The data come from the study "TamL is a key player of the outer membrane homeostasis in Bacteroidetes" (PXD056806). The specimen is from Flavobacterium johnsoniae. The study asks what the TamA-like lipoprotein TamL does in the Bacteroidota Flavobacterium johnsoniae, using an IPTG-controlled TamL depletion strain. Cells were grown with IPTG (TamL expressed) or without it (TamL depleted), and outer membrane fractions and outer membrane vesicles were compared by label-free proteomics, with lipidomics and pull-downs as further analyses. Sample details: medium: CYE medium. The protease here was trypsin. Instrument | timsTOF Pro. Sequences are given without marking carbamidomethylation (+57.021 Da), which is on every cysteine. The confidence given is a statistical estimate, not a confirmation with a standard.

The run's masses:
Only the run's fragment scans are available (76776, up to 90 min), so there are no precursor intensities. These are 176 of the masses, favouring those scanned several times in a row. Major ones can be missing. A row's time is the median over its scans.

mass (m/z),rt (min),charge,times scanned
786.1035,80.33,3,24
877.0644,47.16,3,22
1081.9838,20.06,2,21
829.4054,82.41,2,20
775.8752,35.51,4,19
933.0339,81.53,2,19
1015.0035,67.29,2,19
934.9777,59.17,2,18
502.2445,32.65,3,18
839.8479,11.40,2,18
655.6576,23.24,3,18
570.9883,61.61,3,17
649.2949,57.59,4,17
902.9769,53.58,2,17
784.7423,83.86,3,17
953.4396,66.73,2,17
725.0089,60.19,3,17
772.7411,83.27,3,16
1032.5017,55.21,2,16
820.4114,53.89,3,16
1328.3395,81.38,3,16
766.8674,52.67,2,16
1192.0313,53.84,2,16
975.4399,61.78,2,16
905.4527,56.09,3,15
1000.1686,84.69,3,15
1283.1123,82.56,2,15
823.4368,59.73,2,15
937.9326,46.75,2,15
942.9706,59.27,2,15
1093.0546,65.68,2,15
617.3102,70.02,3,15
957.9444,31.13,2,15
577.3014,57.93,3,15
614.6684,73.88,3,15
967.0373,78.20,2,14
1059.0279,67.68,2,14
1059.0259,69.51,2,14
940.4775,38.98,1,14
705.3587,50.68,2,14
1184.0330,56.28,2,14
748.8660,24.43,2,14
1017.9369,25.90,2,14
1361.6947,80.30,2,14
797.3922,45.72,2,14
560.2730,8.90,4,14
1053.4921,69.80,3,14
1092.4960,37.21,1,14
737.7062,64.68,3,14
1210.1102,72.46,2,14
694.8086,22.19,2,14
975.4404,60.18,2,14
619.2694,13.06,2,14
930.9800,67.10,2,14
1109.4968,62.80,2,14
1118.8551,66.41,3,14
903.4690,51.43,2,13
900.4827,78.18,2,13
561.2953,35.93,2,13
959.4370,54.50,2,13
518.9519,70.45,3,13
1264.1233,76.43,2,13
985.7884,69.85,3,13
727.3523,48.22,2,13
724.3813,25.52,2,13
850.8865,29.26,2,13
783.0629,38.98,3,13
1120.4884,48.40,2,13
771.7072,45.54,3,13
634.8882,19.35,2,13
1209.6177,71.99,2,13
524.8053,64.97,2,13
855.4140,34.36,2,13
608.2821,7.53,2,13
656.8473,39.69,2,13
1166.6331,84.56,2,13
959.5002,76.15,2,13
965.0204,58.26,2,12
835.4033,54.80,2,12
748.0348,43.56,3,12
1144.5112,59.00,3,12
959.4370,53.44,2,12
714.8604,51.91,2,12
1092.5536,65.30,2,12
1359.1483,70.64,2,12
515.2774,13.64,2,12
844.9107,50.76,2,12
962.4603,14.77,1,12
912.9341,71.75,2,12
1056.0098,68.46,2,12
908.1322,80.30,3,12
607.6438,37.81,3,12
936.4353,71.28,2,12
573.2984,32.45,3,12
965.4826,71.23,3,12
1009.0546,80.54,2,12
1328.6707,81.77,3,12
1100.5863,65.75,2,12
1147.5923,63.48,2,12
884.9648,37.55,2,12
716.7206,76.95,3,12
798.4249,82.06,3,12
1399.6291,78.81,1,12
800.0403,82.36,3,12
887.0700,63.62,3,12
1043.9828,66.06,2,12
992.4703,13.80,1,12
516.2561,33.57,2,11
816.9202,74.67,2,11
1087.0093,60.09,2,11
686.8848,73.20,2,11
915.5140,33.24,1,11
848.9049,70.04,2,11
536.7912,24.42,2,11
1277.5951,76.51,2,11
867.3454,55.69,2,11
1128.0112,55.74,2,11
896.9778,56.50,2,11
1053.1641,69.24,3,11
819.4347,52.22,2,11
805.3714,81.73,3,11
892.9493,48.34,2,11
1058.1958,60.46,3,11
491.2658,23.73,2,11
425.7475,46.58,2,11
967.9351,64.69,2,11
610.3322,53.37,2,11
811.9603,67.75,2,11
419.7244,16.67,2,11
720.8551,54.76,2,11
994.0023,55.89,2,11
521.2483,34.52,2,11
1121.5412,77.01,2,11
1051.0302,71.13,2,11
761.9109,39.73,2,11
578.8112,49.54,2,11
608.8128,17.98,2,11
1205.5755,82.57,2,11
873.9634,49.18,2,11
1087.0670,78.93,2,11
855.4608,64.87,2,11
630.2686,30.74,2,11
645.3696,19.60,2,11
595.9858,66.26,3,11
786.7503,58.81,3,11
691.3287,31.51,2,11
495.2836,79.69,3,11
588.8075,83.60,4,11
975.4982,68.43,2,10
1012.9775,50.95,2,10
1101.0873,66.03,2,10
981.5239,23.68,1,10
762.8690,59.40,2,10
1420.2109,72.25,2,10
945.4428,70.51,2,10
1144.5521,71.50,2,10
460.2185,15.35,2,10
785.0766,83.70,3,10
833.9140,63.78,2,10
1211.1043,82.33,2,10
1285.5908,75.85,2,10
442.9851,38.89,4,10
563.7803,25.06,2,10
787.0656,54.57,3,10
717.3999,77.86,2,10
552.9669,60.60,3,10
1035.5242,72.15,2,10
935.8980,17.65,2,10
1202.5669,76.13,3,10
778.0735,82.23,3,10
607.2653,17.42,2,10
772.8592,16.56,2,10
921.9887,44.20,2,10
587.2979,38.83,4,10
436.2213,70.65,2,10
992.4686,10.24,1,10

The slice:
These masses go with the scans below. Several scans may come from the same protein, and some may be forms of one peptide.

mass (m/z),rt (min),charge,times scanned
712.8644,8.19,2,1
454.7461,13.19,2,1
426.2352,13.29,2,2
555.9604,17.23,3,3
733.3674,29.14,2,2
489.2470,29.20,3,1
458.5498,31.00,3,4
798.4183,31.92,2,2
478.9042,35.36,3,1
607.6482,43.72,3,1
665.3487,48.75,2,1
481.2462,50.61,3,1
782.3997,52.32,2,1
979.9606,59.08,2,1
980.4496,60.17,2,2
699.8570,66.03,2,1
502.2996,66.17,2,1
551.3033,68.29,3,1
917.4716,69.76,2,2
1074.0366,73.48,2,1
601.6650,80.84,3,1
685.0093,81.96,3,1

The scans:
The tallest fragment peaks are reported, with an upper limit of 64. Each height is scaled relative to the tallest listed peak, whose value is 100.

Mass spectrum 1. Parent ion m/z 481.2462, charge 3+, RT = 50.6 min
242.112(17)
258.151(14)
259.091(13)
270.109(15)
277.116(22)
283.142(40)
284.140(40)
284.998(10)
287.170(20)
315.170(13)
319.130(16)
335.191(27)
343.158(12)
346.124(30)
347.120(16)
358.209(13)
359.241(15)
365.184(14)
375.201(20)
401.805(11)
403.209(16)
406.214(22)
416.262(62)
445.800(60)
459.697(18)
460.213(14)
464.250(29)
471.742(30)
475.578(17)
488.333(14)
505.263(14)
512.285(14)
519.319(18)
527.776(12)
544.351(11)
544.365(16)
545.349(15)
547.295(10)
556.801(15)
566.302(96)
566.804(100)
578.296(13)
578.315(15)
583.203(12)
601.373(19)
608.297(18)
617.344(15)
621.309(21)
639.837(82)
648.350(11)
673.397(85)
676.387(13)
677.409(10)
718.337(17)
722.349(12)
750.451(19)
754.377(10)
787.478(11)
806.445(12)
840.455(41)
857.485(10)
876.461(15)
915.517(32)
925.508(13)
Annotated peaks:
283.142 a2+
346.124 internal-SEE
359.241 y3+
416.262 y4+
475.578 prec-NH3+++
544.351 y5+
566.302 y10++
566.804 y10++ M+1
639.837 y11++
673.397 y6+
915.517 y8+
Possible identities:
1. YFSEELEKGLAR [99%]

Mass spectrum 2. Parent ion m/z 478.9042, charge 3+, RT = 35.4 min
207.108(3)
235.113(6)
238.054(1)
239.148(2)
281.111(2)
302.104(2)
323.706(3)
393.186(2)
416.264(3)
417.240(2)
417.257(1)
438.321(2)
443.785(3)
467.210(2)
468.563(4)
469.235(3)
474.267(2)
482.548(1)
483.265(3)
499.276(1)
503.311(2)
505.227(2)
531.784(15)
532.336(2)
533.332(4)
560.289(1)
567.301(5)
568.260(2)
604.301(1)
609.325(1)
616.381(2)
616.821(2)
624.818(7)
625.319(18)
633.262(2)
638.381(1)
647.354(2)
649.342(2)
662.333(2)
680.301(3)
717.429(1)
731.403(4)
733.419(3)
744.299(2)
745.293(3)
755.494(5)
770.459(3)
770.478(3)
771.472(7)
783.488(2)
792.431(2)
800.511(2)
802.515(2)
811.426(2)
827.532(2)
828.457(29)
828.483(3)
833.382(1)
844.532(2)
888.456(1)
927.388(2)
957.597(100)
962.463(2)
Annotated peaks:
416.264 y3+
483.265 y8++
531.784 y9++
567.301 y10++
616.381 y5+
624.818 y11++
731.403 y6+
811.426 y7-NH3+
828.457 y7+
Possible identities:
1. GEDAPHPDLSQIR [99%]

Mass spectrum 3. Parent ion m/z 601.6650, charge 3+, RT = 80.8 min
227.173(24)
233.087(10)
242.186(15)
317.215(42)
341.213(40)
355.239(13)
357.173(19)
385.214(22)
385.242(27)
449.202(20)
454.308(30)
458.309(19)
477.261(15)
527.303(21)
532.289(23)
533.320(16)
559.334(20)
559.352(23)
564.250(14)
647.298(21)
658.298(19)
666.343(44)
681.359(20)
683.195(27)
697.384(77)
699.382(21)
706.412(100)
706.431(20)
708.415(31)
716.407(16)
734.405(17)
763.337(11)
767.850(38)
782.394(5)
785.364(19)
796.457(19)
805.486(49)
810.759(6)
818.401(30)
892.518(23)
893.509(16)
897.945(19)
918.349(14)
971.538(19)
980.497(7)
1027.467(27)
Annotated peaks:
242.186 y2-H2O+
317.215 y3+
341.213 b3+
449.202 internal-DSVF
454.308 b4+
559.352 y5+
666.343 y12-H2O++
697.384 b6+
706.412 y6+
796.457 b7+
805.486 y7+
892.518 y8+
980.497 b9-H2O+
Possible identities:
1. VQILQDVDSVFIEGLK [99%]

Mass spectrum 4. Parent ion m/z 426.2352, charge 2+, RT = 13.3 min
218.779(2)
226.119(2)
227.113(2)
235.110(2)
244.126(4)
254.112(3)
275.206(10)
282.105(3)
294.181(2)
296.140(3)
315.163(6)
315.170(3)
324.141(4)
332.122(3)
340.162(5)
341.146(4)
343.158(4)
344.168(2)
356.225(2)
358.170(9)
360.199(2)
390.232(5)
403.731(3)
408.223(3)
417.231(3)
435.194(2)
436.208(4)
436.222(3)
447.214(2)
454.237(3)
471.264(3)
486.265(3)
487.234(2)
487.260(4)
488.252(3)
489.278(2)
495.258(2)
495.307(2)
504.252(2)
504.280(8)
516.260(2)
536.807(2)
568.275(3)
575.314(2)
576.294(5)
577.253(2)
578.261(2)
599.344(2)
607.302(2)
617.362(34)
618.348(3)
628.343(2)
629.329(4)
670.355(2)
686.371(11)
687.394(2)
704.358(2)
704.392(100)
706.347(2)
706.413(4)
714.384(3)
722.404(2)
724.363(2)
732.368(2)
Annotated peaks:
235.110 b2+
244.126 y4-NH3++
275.206 y2+
315.163 internal-SLN
343.158 internal-LND
358.170 internal-NDK
390.232 y3+
417.231 prec-H2O++
486.265 y4-H2O+
487.260 y4-NH3+
504.280 y4+
577.253 b5+
599.344 y5-H2O+
617.362 y5+
686.371 y6-H2O+
704.392 y6+
Possible identities:
1. FSLNDKK [98%]

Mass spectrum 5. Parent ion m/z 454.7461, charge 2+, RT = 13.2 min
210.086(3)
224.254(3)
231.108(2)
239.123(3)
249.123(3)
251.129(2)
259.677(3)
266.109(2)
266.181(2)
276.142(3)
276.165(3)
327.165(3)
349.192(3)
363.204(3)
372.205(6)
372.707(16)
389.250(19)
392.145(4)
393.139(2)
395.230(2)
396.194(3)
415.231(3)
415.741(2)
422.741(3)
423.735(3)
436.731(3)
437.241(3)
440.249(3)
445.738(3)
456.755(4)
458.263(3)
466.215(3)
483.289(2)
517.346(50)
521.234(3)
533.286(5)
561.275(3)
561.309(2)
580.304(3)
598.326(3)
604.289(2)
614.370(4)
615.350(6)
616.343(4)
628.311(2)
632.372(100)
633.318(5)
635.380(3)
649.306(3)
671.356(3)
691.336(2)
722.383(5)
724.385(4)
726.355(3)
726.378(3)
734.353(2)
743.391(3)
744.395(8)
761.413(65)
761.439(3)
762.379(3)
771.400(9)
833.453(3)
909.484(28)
Annotated peaks:
249.123 a2+
276.165 y2+
372.205 y6-H2O++
389.250 y3+
392.145 b3+
445.738 prec-H2O++
458.263 internal-DKIT
517.346 y4+
615.350 y5-NH3+
632.372 y5+
633.318 b5+
744.395 y6-NH3+
761.413 y6+
Possible identities:
1. FEDKITR [98%]

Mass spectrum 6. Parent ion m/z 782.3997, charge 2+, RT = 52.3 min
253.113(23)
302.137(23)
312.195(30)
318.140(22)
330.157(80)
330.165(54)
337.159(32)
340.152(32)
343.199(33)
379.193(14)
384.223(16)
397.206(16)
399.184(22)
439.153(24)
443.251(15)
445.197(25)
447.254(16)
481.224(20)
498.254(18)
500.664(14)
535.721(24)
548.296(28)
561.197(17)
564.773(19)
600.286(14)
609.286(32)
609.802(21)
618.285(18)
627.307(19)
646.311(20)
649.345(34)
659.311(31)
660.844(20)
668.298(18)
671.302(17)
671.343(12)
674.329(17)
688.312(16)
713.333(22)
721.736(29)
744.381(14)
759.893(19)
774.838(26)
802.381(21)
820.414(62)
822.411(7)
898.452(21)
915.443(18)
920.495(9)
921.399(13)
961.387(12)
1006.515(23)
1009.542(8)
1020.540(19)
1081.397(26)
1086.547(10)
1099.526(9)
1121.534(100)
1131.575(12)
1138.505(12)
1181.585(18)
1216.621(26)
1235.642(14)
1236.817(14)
Annotated peaks:
330.165 b3+
443.251 b4+
447.254 y5+
548.296 y6+
627.307 b6-H2O+
649.345 y7+
744.381 b7+
820.414 y9+
915.443 b9+
1006.515 y11+
1099.526 b11-H2O+
1121.534 y12+
1216.621 y13-H2O+
Possible identities:
1. TDILDSVGNTTAATGK [90%]

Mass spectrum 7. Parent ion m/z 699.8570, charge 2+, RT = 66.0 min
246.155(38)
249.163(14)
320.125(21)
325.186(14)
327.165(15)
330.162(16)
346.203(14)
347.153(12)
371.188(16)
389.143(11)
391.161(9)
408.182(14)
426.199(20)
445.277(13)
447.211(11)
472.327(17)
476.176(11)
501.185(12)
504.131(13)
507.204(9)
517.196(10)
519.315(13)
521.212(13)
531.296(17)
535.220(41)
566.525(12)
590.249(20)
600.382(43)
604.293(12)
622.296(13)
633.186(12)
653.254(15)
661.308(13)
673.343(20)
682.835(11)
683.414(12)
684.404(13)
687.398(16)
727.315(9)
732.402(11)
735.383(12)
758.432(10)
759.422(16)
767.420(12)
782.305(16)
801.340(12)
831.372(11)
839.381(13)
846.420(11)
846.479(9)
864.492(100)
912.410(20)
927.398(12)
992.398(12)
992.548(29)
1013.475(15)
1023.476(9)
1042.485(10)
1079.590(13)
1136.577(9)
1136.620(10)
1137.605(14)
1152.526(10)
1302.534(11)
Annotated peaks:
246.155 y2+
320.125 b3+
389.143 b4-H2O+
472.327 y4+
517.196 b5-H2O+
531.296 y9-H2O++
535.220 b5+
600.382 y5+
683.414 y6-H2O+
684.404 y6-NH3+
782.305 b7-NH3+
846.479 y7-H2O+
864.492 y7+
927.398 b8+
992.548 y8+
1079.590 y9+
1136.620 y10+
Possible identities:
1. DFGSQYTQLIAR [99%]

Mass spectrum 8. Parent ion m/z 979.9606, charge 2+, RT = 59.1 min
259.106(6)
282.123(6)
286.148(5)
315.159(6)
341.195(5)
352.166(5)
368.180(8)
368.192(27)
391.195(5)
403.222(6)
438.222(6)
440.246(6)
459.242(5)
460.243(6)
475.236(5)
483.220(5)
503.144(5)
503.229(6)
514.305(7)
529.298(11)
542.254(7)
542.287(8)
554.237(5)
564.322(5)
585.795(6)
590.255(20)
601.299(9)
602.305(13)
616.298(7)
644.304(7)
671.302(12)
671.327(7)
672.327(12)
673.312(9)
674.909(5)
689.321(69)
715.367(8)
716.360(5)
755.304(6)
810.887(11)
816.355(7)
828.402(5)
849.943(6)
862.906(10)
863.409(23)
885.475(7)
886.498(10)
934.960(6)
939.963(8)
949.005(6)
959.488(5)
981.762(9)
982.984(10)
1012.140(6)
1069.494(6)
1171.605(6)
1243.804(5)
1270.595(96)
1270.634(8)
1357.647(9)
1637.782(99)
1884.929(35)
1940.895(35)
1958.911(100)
Annotated peaks:
368.192 internal-PNGV
590.255 b6+
601.299 y4+
671.327 b7-H2O+
672.327 y5+
689.321 b7+
810.887 y15-NH3++
862.906 y16++
1270.595 y11+
1637.782 y15+
1958.911 prec+
Possible identities:
1. SFSPNGVPTDDVAAYYQK [90%]

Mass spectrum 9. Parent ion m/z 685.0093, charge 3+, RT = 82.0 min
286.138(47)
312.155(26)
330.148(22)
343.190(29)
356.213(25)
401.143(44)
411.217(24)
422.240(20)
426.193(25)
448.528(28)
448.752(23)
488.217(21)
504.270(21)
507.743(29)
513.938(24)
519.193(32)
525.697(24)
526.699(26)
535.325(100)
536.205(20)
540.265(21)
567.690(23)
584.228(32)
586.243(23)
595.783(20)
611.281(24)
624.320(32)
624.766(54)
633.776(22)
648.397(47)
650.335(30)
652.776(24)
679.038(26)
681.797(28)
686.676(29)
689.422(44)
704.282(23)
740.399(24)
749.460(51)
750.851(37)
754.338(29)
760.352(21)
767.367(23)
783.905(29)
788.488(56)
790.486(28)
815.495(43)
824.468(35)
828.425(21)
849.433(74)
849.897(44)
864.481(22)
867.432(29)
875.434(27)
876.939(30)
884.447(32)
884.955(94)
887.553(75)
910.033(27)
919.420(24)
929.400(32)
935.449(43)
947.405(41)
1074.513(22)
Annotated peaks:
286.138 b3+
422.240 y4+
488.217 b5+
535.325 y5+
648.397 y6+
652.776 b12++
704.282 b7+
749.460 y7+
750.851 b14-H2O++
864.481 y8+
875.434 y16-H2O++
884.447 y16++
919.420 a9+
929.400 b9-H2O+
947.405 b9+
Possible identities:
1. N(deam)GIAMSEKDIEDTILAFGK [98%]

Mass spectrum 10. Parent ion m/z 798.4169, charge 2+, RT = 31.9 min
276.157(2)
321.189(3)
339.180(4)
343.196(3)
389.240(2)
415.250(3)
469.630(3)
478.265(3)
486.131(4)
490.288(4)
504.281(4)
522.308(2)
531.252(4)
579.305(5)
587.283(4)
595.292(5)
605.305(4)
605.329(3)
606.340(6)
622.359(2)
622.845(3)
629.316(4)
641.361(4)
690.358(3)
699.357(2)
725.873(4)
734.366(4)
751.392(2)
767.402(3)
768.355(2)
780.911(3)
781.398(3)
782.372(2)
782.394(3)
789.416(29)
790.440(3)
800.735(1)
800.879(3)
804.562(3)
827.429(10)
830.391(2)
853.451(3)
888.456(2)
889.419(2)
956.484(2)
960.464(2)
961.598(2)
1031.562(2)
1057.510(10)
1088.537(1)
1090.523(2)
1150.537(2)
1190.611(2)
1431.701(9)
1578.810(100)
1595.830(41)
Annotated peaks:
276.157 y2+
321.189 b3-H2O+
389.240 y3+
490.288 y4+
595.292 b11-H2O++
622.359 b6-H2O+
629.316 y11++
690.358 y6+
725.873 y13-NH3++
751.392 b7-H2O+
789.416 prec-H2O++
827.429 y7+
888.456 b8-H2O+
956.484 y8+
960.464 b9-NH3+
1057.510 y9+
1088.537 b10-H2O+
1431.701 b13-H2O+
1595.830 prec+
Possible identities:
1. QPITVTEHAETLEK [99%]

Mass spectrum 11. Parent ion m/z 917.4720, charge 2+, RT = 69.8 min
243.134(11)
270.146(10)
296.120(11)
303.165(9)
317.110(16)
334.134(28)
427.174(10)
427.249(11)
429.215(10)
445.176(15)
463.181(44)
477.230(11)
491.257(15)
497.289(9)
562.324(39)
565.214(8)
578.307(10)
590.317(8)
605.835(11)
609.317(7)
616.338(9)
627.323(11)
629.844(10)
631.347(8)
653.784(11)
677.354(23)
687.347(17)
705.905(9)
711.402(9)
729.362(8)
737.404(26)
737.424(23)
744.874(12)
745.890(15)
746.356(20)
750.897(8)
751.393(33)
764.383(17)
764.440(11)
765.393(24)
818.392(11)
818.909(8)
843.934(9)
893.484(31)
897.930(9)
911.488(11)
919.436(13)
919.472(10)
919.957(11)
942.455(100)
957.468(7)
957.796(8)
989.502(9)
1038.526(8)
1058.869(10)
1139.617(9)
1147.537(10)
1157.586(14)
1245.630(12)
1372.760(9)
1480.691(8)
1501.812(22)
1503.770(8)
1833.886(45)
Annotated peaks:
270.146 internal-PAT
303.165 internal-SSK
334.134 y2+
429.215 internal-IEW
445.176 y3-H2O+
463.181 y3+
477.230 b4+
562.324 a5+
590.317 b5+
629.844 b12++
677.354 b6+
750.897 b14++
764.383 b7+
818.392 y14++
843.934 b15++
942.455 y8+
1139.617 b11-H2O+
1157.586 y10+
Possible identities:
1. VVYDISSKPPATIEWE [99%]

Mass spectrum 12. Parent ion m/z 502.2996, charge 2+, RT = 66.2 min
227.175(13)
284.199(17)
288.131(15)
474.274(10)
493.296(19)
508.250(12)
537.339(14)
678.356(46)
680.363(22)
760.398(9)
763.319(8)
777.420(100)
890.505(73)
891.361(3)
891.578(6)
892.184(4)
Annotated peaks:
227.175 b2+
493.296 prec-H2O++
508.250 y4+
678.356 y6+
760.398 y7-NH3+
777.420 y7+
890.505 y8+
Possible identities:
1. ILVGLGFER [99%]

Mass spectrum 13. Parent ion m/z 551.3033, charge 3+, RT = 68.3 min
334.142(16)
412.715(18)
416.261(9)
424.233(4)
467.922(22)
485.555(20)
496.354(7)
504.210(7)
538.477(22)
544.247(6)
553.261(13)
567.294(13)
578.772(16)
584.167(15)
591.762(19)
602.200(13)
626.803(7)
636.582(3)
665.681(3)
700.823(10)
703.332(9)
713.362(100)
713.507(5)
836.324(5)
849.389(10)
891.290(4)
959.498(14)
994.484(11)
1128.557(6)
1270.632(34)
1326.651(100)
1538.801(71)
Annotated peaks:
334.142 internal-GFE
496.354 b5+
578.772 y9++
626.803 y10-NH3++
713.362 y12++
1326.651 y11+
1538.801 y13+
Possible identities:
1. ILVGLGFEREDFTR [90%]

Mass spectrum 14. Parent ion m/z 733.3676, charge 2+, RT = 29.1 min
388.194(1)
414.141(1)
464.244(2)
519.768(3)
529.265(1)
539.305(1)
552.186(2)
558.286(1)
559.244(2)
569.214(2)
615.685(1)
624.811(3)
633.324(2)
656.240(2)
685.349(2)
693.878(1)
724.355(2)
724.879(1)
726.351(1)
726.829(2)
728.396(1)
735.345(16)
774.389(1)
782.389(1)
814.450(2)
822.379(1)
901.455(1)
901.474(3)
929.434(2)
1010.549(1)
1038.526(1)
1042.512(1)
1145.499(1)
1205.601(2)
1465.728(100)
Annotated peaks:
529.265 b5+
624.811 y11-NH3++
633.324 y11++
685.349 b6+
724.355 prec-H2O++
929.434 b8+
1042.512 b9+
1205.601 b10+
1465.728 prec+
Possible identities:
1. AETNLREDIYGGK [90%]

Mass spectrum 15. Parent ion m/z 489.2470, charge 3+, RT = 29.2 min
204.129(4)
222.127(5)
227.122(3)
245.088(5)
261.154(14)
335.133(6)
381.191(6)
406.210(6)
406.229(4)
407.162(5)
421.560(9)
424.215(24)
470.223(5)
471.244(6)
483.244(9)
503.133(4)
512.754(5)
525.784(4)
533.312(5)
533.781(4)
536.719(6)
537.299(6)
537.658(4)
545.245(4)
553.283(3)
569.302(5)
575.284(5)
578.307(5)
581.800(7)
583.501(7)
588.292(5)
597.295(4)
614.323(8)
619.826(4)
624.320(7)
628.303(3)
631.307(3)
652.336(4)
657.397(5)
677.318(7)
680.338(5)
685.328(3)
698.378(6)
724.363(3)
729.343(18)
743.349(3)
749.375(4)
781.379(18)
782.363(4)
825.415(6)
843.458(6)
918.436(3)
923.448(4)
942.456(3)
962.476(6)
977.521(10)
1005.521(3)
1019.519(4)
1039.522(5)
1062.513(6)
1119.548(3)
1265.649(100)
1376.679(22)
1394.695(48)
Annotated peaks:
261.154 y3+
406.210 y4-H2O+
424.215 y4+
483.244 prec-H2O+++
512.754 b9-H2O++
525.784 y9++
537.299 y5+
624.320 y11-H2O++
652.336 y6+
781.379 y7+
1265.649 y11+
1376.679 y12-H2O+
1394.695 y12+
Possible identities:
1. AETNLREDIYGGK [99%]

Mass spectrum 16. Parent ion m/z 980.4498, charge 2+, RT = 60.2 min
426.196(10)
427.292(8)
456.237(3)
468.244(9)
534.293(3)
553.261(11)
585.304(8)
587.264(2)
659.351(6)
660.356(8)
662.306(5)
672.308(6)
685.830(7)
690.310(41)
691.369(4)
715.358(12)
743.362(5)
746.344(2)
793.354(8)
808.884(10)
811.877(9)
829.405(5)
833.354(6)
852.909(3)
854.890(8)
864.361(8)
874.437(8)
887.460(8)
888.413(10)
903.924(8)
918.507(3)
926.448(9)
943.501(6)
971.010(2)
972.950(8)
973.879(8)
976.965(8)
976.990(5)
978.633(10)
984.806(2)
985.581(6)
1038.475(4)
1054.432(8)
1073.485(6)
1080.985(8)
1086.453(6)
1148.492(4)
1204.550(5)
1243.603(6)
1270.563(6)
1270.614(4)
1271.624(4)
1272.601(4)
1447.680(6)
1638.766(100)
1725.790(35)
Annotated peaks: nothing assigned
Possible identities: unassigned

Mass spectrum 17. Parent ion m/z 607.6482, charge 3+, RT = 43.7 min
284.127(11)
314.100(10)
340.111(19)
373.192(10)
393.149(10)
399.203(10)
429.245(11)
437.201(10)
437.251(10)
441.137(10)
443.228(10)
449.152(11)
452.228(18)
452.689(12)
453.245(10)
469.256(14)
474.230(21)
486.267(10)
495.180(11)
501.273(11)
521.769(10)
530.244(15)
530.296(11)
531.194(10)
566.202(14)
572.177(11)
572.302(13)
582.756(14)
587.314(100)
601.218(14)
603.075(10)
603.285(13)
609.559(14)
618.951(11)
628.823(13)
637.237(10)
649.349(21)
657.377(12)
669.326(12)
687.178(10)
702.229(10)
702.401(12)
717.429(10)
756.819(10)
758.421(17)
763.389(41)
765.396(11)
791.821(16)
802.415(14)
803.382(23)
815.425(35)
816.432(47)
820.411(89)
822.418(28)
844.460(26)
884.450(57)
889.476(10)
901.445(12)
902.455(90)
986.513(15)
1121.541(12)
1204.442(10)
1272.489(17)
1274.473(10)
Compared with scan 6, the neutral mass is about 257.14 Da heavier. The peaks in common include scan 6's y7+, y9+ and y12+. Moved by the same mass: that scan's b3+ to 587.314 (b5+ here).
Annotated peaks:
373.192 y8-H2O++
429.245 y5-H2O+
474.230 b4+
486.267 internal-RTDI
530.296 y6-H2O+
587.314 b5+
649.349 y7+
763.389 y8+
803.382 y9-NH3+
815.425 b7+
820.411 y9+
884.450 b8-H2O+
902.455 b8+
1121.541 y12+
Possible identities:
1. TRTDILDSVGNTTAATGK [90%]

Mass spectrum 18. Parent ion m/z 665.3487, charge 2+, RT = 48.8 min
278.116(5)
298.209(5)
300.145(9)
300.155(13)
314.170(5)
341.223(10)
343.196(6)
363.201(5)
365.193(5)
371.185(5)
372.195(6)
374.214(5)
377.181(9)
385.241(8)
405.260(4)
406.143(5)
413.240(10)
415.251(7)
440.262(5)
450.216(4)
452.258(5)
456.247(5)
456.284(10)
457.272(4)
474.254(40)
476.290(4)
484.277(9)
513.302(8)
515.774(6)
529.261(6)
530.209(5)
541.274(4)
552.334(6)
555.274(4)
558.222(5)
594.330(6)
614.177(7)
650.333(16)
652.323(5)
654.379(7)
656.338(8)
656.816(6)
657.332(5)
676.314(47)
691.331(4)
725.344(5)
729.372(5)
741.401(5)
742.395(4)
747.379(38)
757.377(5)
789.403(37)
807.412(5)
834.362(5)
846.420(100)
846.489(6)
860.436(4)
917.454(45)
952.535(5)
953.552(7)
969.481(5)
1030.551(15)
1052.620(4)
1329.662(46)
Annotated peaks:
300.155 b3+
314.170 internal-ELA
385.241 a4+
413.240 b4+
456.247 y4-H2O+
456.284 a5+
474.254 y4+
484.277 b5+
515.774 y10++
654.379 b7+
656.338 prec-H2O++
676.314 y6+
741.401 b8+
789.403 y7+
846.420 y8+
917.454 y9+
1030.551 y10+
Possible identities:
1. LGELAGISDPETK [99%]

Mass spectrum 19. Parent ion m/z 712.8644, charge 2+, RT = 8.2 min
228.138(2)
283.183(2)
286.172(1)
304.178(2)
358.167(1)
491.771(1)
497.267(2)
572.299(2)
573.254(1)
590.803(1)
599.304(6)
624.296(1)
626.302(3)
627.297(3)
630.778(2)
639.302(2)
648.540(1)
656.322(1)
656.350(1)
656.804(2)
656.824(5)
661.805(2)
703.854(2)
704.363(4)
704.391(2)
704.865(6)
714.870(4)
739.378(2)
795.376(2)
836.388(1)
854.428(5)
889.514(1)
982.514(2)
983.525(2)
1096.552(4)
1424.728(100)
Annotated peaks:
228.138 b2+
497.267 y4+
572.299 b5+
599.304 y10++
626.302 y5+
656.322 y11++
703.854 prec-H2O++
704.363 prec-NH3++
739.378 y6+
836.388 y7-NH3+
1096.552 y9+
1424.728 prec+
Possible identities:
1. INTDKNIEGHQR [99%]

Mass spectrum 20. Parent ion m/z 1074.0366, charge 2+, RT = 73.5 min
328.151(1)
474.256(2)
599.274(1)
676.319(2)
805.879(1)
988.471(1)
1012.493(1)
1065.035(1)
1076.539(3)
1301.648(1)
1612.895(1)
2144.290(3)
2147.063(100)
Against scan 18, the neutral mass is about 817.38 Da heavier. Shared peaks include that scan's y4+ and y6+. Shifted by that mass: that scan's b5+ to 1301.648 (b13+ here).
Annotated peaks:
474.256 y4+
676.319 y6+
988.471 b10+
1065.035 prec-H2O++
1301.648 b13+
2147.063 prec+
Possible identities:
1. GVDAGDRFLGELAGISDPETK [60%]
2. none of these [40%]

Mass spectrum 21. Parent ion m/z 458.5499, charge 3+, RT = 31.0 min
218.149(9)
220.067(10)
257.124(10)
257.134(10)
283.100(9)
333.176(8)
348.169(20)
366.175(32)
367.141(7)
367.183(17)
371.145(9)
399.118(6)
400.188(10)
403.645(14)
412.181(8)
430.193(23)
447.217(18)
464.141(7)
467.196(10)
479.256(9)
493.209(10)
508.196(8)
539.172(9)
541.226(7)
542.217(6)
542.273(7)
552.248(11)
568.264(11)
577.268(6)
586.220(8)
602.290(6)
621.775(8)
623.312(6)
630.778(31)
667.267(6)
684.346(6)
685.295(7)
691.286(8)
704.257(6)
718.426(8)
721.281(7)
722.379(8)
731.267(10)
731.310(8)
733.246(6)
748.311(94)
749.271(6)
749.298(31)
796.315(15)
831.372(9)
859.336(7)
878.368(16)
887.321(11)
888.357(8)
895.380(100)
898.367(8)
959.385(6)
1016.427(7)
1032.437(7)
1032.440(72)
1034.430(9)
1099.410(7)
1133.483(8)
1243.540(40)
Annotated peaks:
333.176 y3+
348.169 internal-EVH-H2O
366.175 internal-EVH
430.193 y4-NH3+
447.217 y4+
479.256 b4+
541.226 b10-NH3++
621.775 y11-H2O++
630.778 y11++
691.286 y6+
748.311 y7+
895.380 y8+
1032.437 y9+
1243.540 y11-NH3+
Possible identities:
1. IEVHFGDENGEK [99%]

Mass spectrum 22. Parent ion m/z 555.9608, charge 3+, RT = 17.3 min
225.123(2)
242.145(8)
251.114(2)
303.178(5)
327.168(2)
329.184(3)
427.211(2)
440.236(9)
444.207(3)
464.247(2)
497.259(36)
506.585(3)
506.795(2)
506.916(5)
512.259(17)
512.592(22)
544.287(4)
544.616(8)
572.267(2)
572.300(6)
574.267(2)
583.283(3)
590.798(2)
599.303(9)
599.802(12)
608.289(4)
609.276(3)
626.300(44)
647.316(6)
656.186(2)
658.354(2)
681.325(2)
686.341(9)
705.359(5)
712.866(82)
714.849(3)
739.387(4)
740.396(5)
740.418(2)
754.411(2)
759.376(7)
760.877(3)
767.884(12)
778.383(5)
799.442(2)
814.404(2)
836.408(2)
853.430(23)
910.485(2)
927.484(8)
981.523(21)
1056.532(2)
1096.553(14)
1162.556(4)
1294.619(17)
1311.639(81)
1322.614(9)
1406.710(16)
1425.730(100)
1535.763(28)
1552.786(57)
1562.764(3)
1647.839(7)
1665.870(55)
Against scan 19, the neutral mass is about 241.15 Da heavier. Shared peaks include that scan's y4+, y5+, y6+, y9+ and y10++.
Annotated peaks:
225.123 b2-NH3+
303.178 y2+
329.184 internal-INT
427.211 y7++
440.236 y3+
444.207 internal-INTD
464.247 b8++
497.259 y4+
590.798 y10-NH3++
599.303 y10++
599.802 y10++ M+1
608.289 y5-H2O+
609.276 y5-NH3+
626.300 y5+
647.316 y11-H2O++
712.866 y12++
739.387 y6+
767.884 y13-H2O++
836.408 y7-NH3+
853.430 y7+
927.484 b8+
981.523 y8+
1096.553 y9+
1294.619 y11-NH3+
1311.639 y11+
1406.710 y12-H2O+
1535.763 y13-NH3+
1552.786 y13+
1665.870 prec+
Possible identities:
1. IQINTDKNIEGHQR [99%]

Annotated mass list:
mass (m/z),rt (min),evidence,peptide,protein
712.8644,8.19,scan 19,INTDKNIEGHQR,Ribosomal subunit interface protein (A0A1M5GXE8)
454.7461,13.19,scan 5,FEDKITR,Ribosomal subunit interface protein (A0A1M5GXE8)
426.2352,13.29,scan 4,FSLNDKK,Ribosomal subunit interface protein (A0A1M5GXE8)
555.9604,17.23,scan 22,IQINTDKNIEGHQR,Ribosomal subunit interface protein (A0A1M5GXE8)
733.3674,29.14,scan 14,AETNLREDIYGGK,"2,4-dienoyl-CoA reductase (A0A1M5MJV0)"
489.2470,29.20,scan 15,AETNLREDIYGGK,"2,4-dienoyl-CoA reductase (A0A1M5MJV0)"
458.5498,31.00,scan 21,IEVHFGDENGEK,Ribosomal subunit interface protein (A0A1M5GXE8)
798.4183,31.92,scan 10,QPITVTEHAETLEK,Ribosomal subunit interface protein (A0A1M5GXE8)
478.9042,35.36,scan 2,GEDAPHPDLSQIR,guaA
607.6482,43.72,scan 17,TRTDILDSVGNTTAATGK,hppA
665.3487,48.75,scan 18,LGELAGISDPETK,guaA
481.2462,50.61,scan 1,YFSEELEKGLAR,Ribosomal subunit interface protein (A0A1M5GXE8)
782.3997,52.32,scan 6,TDILDSVGNTTAATGK,hppA
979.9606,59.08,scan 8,SFSPNGVPTDDVAAYYQK,"2,4-dienoyl-CoA reductase (A0A1M5MJV0)"
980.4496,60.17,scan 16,not assigned,-
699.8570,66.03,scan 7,DFGSQYTQLIAR,guaA
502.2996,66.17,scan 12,ILVGLGFER,Probable ATP-binding protein YbiT (A0A1M7DXQ5)
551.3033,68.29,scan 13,ILVGLGFEREDFTR,Probable ATP-binding protein YbiT (A0A1M7DXQ5)
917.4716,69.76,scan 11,VVYDISSKPPATIEWE,guaA
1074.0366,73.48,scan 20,GVDAGDRFLGELAGISDPETK (uncertain),"guaA, if the peptide is right"
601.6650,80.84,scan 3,VQILQDVDSVFIEGLK,guaA
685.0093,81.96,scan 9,N(deam)GIAMSEKDIEDTILAFGK,"2,4-dienoyl-CoA reductase (A0A1M5MJV0)"

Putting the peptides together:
- Scans 1, 4, 5, 10, 19, 21 and 22: 7 peptides of Ribosomal subunit interface protein (SAMN05444388_101605, A0A1M5GXE8). These scans cover residues 3-16, 20-57 and 68-81 of its 104 residues.
- Scans 2, 3, 7, 11 and 18: 5 peptides of GMP synthase [glutamine-hydrolyzing] (guaA, A5FHB4). These scans cover residues 9-20, 58-70, 280-292, 405-420 and 494-509 of its 509 residues. Scan 20 may belong here too.
- Scans 6 and 17: 2 peptides of Putative K(+)-stimulated pyrophosphate-energized sodium pump (hppA, A5FJW6). These scans cover residues 482-499 of its 847 residues.
- Scans 8, 9, 14 and 15: 3 peptides of 2,4-dienoyl-CoA reductase (SAMN05444388_104200, A0A1M5MJV0). These scans cover residues 29-46, 135-153 and 182-194 of its 368 residues.
- Scans 12 and 13: 2 peptides of Probable ATP-binding protein YbiT (SAMN05444388_10387, A0A1M7DXQ5). These scans cover residues 146-159 of its 544 residues.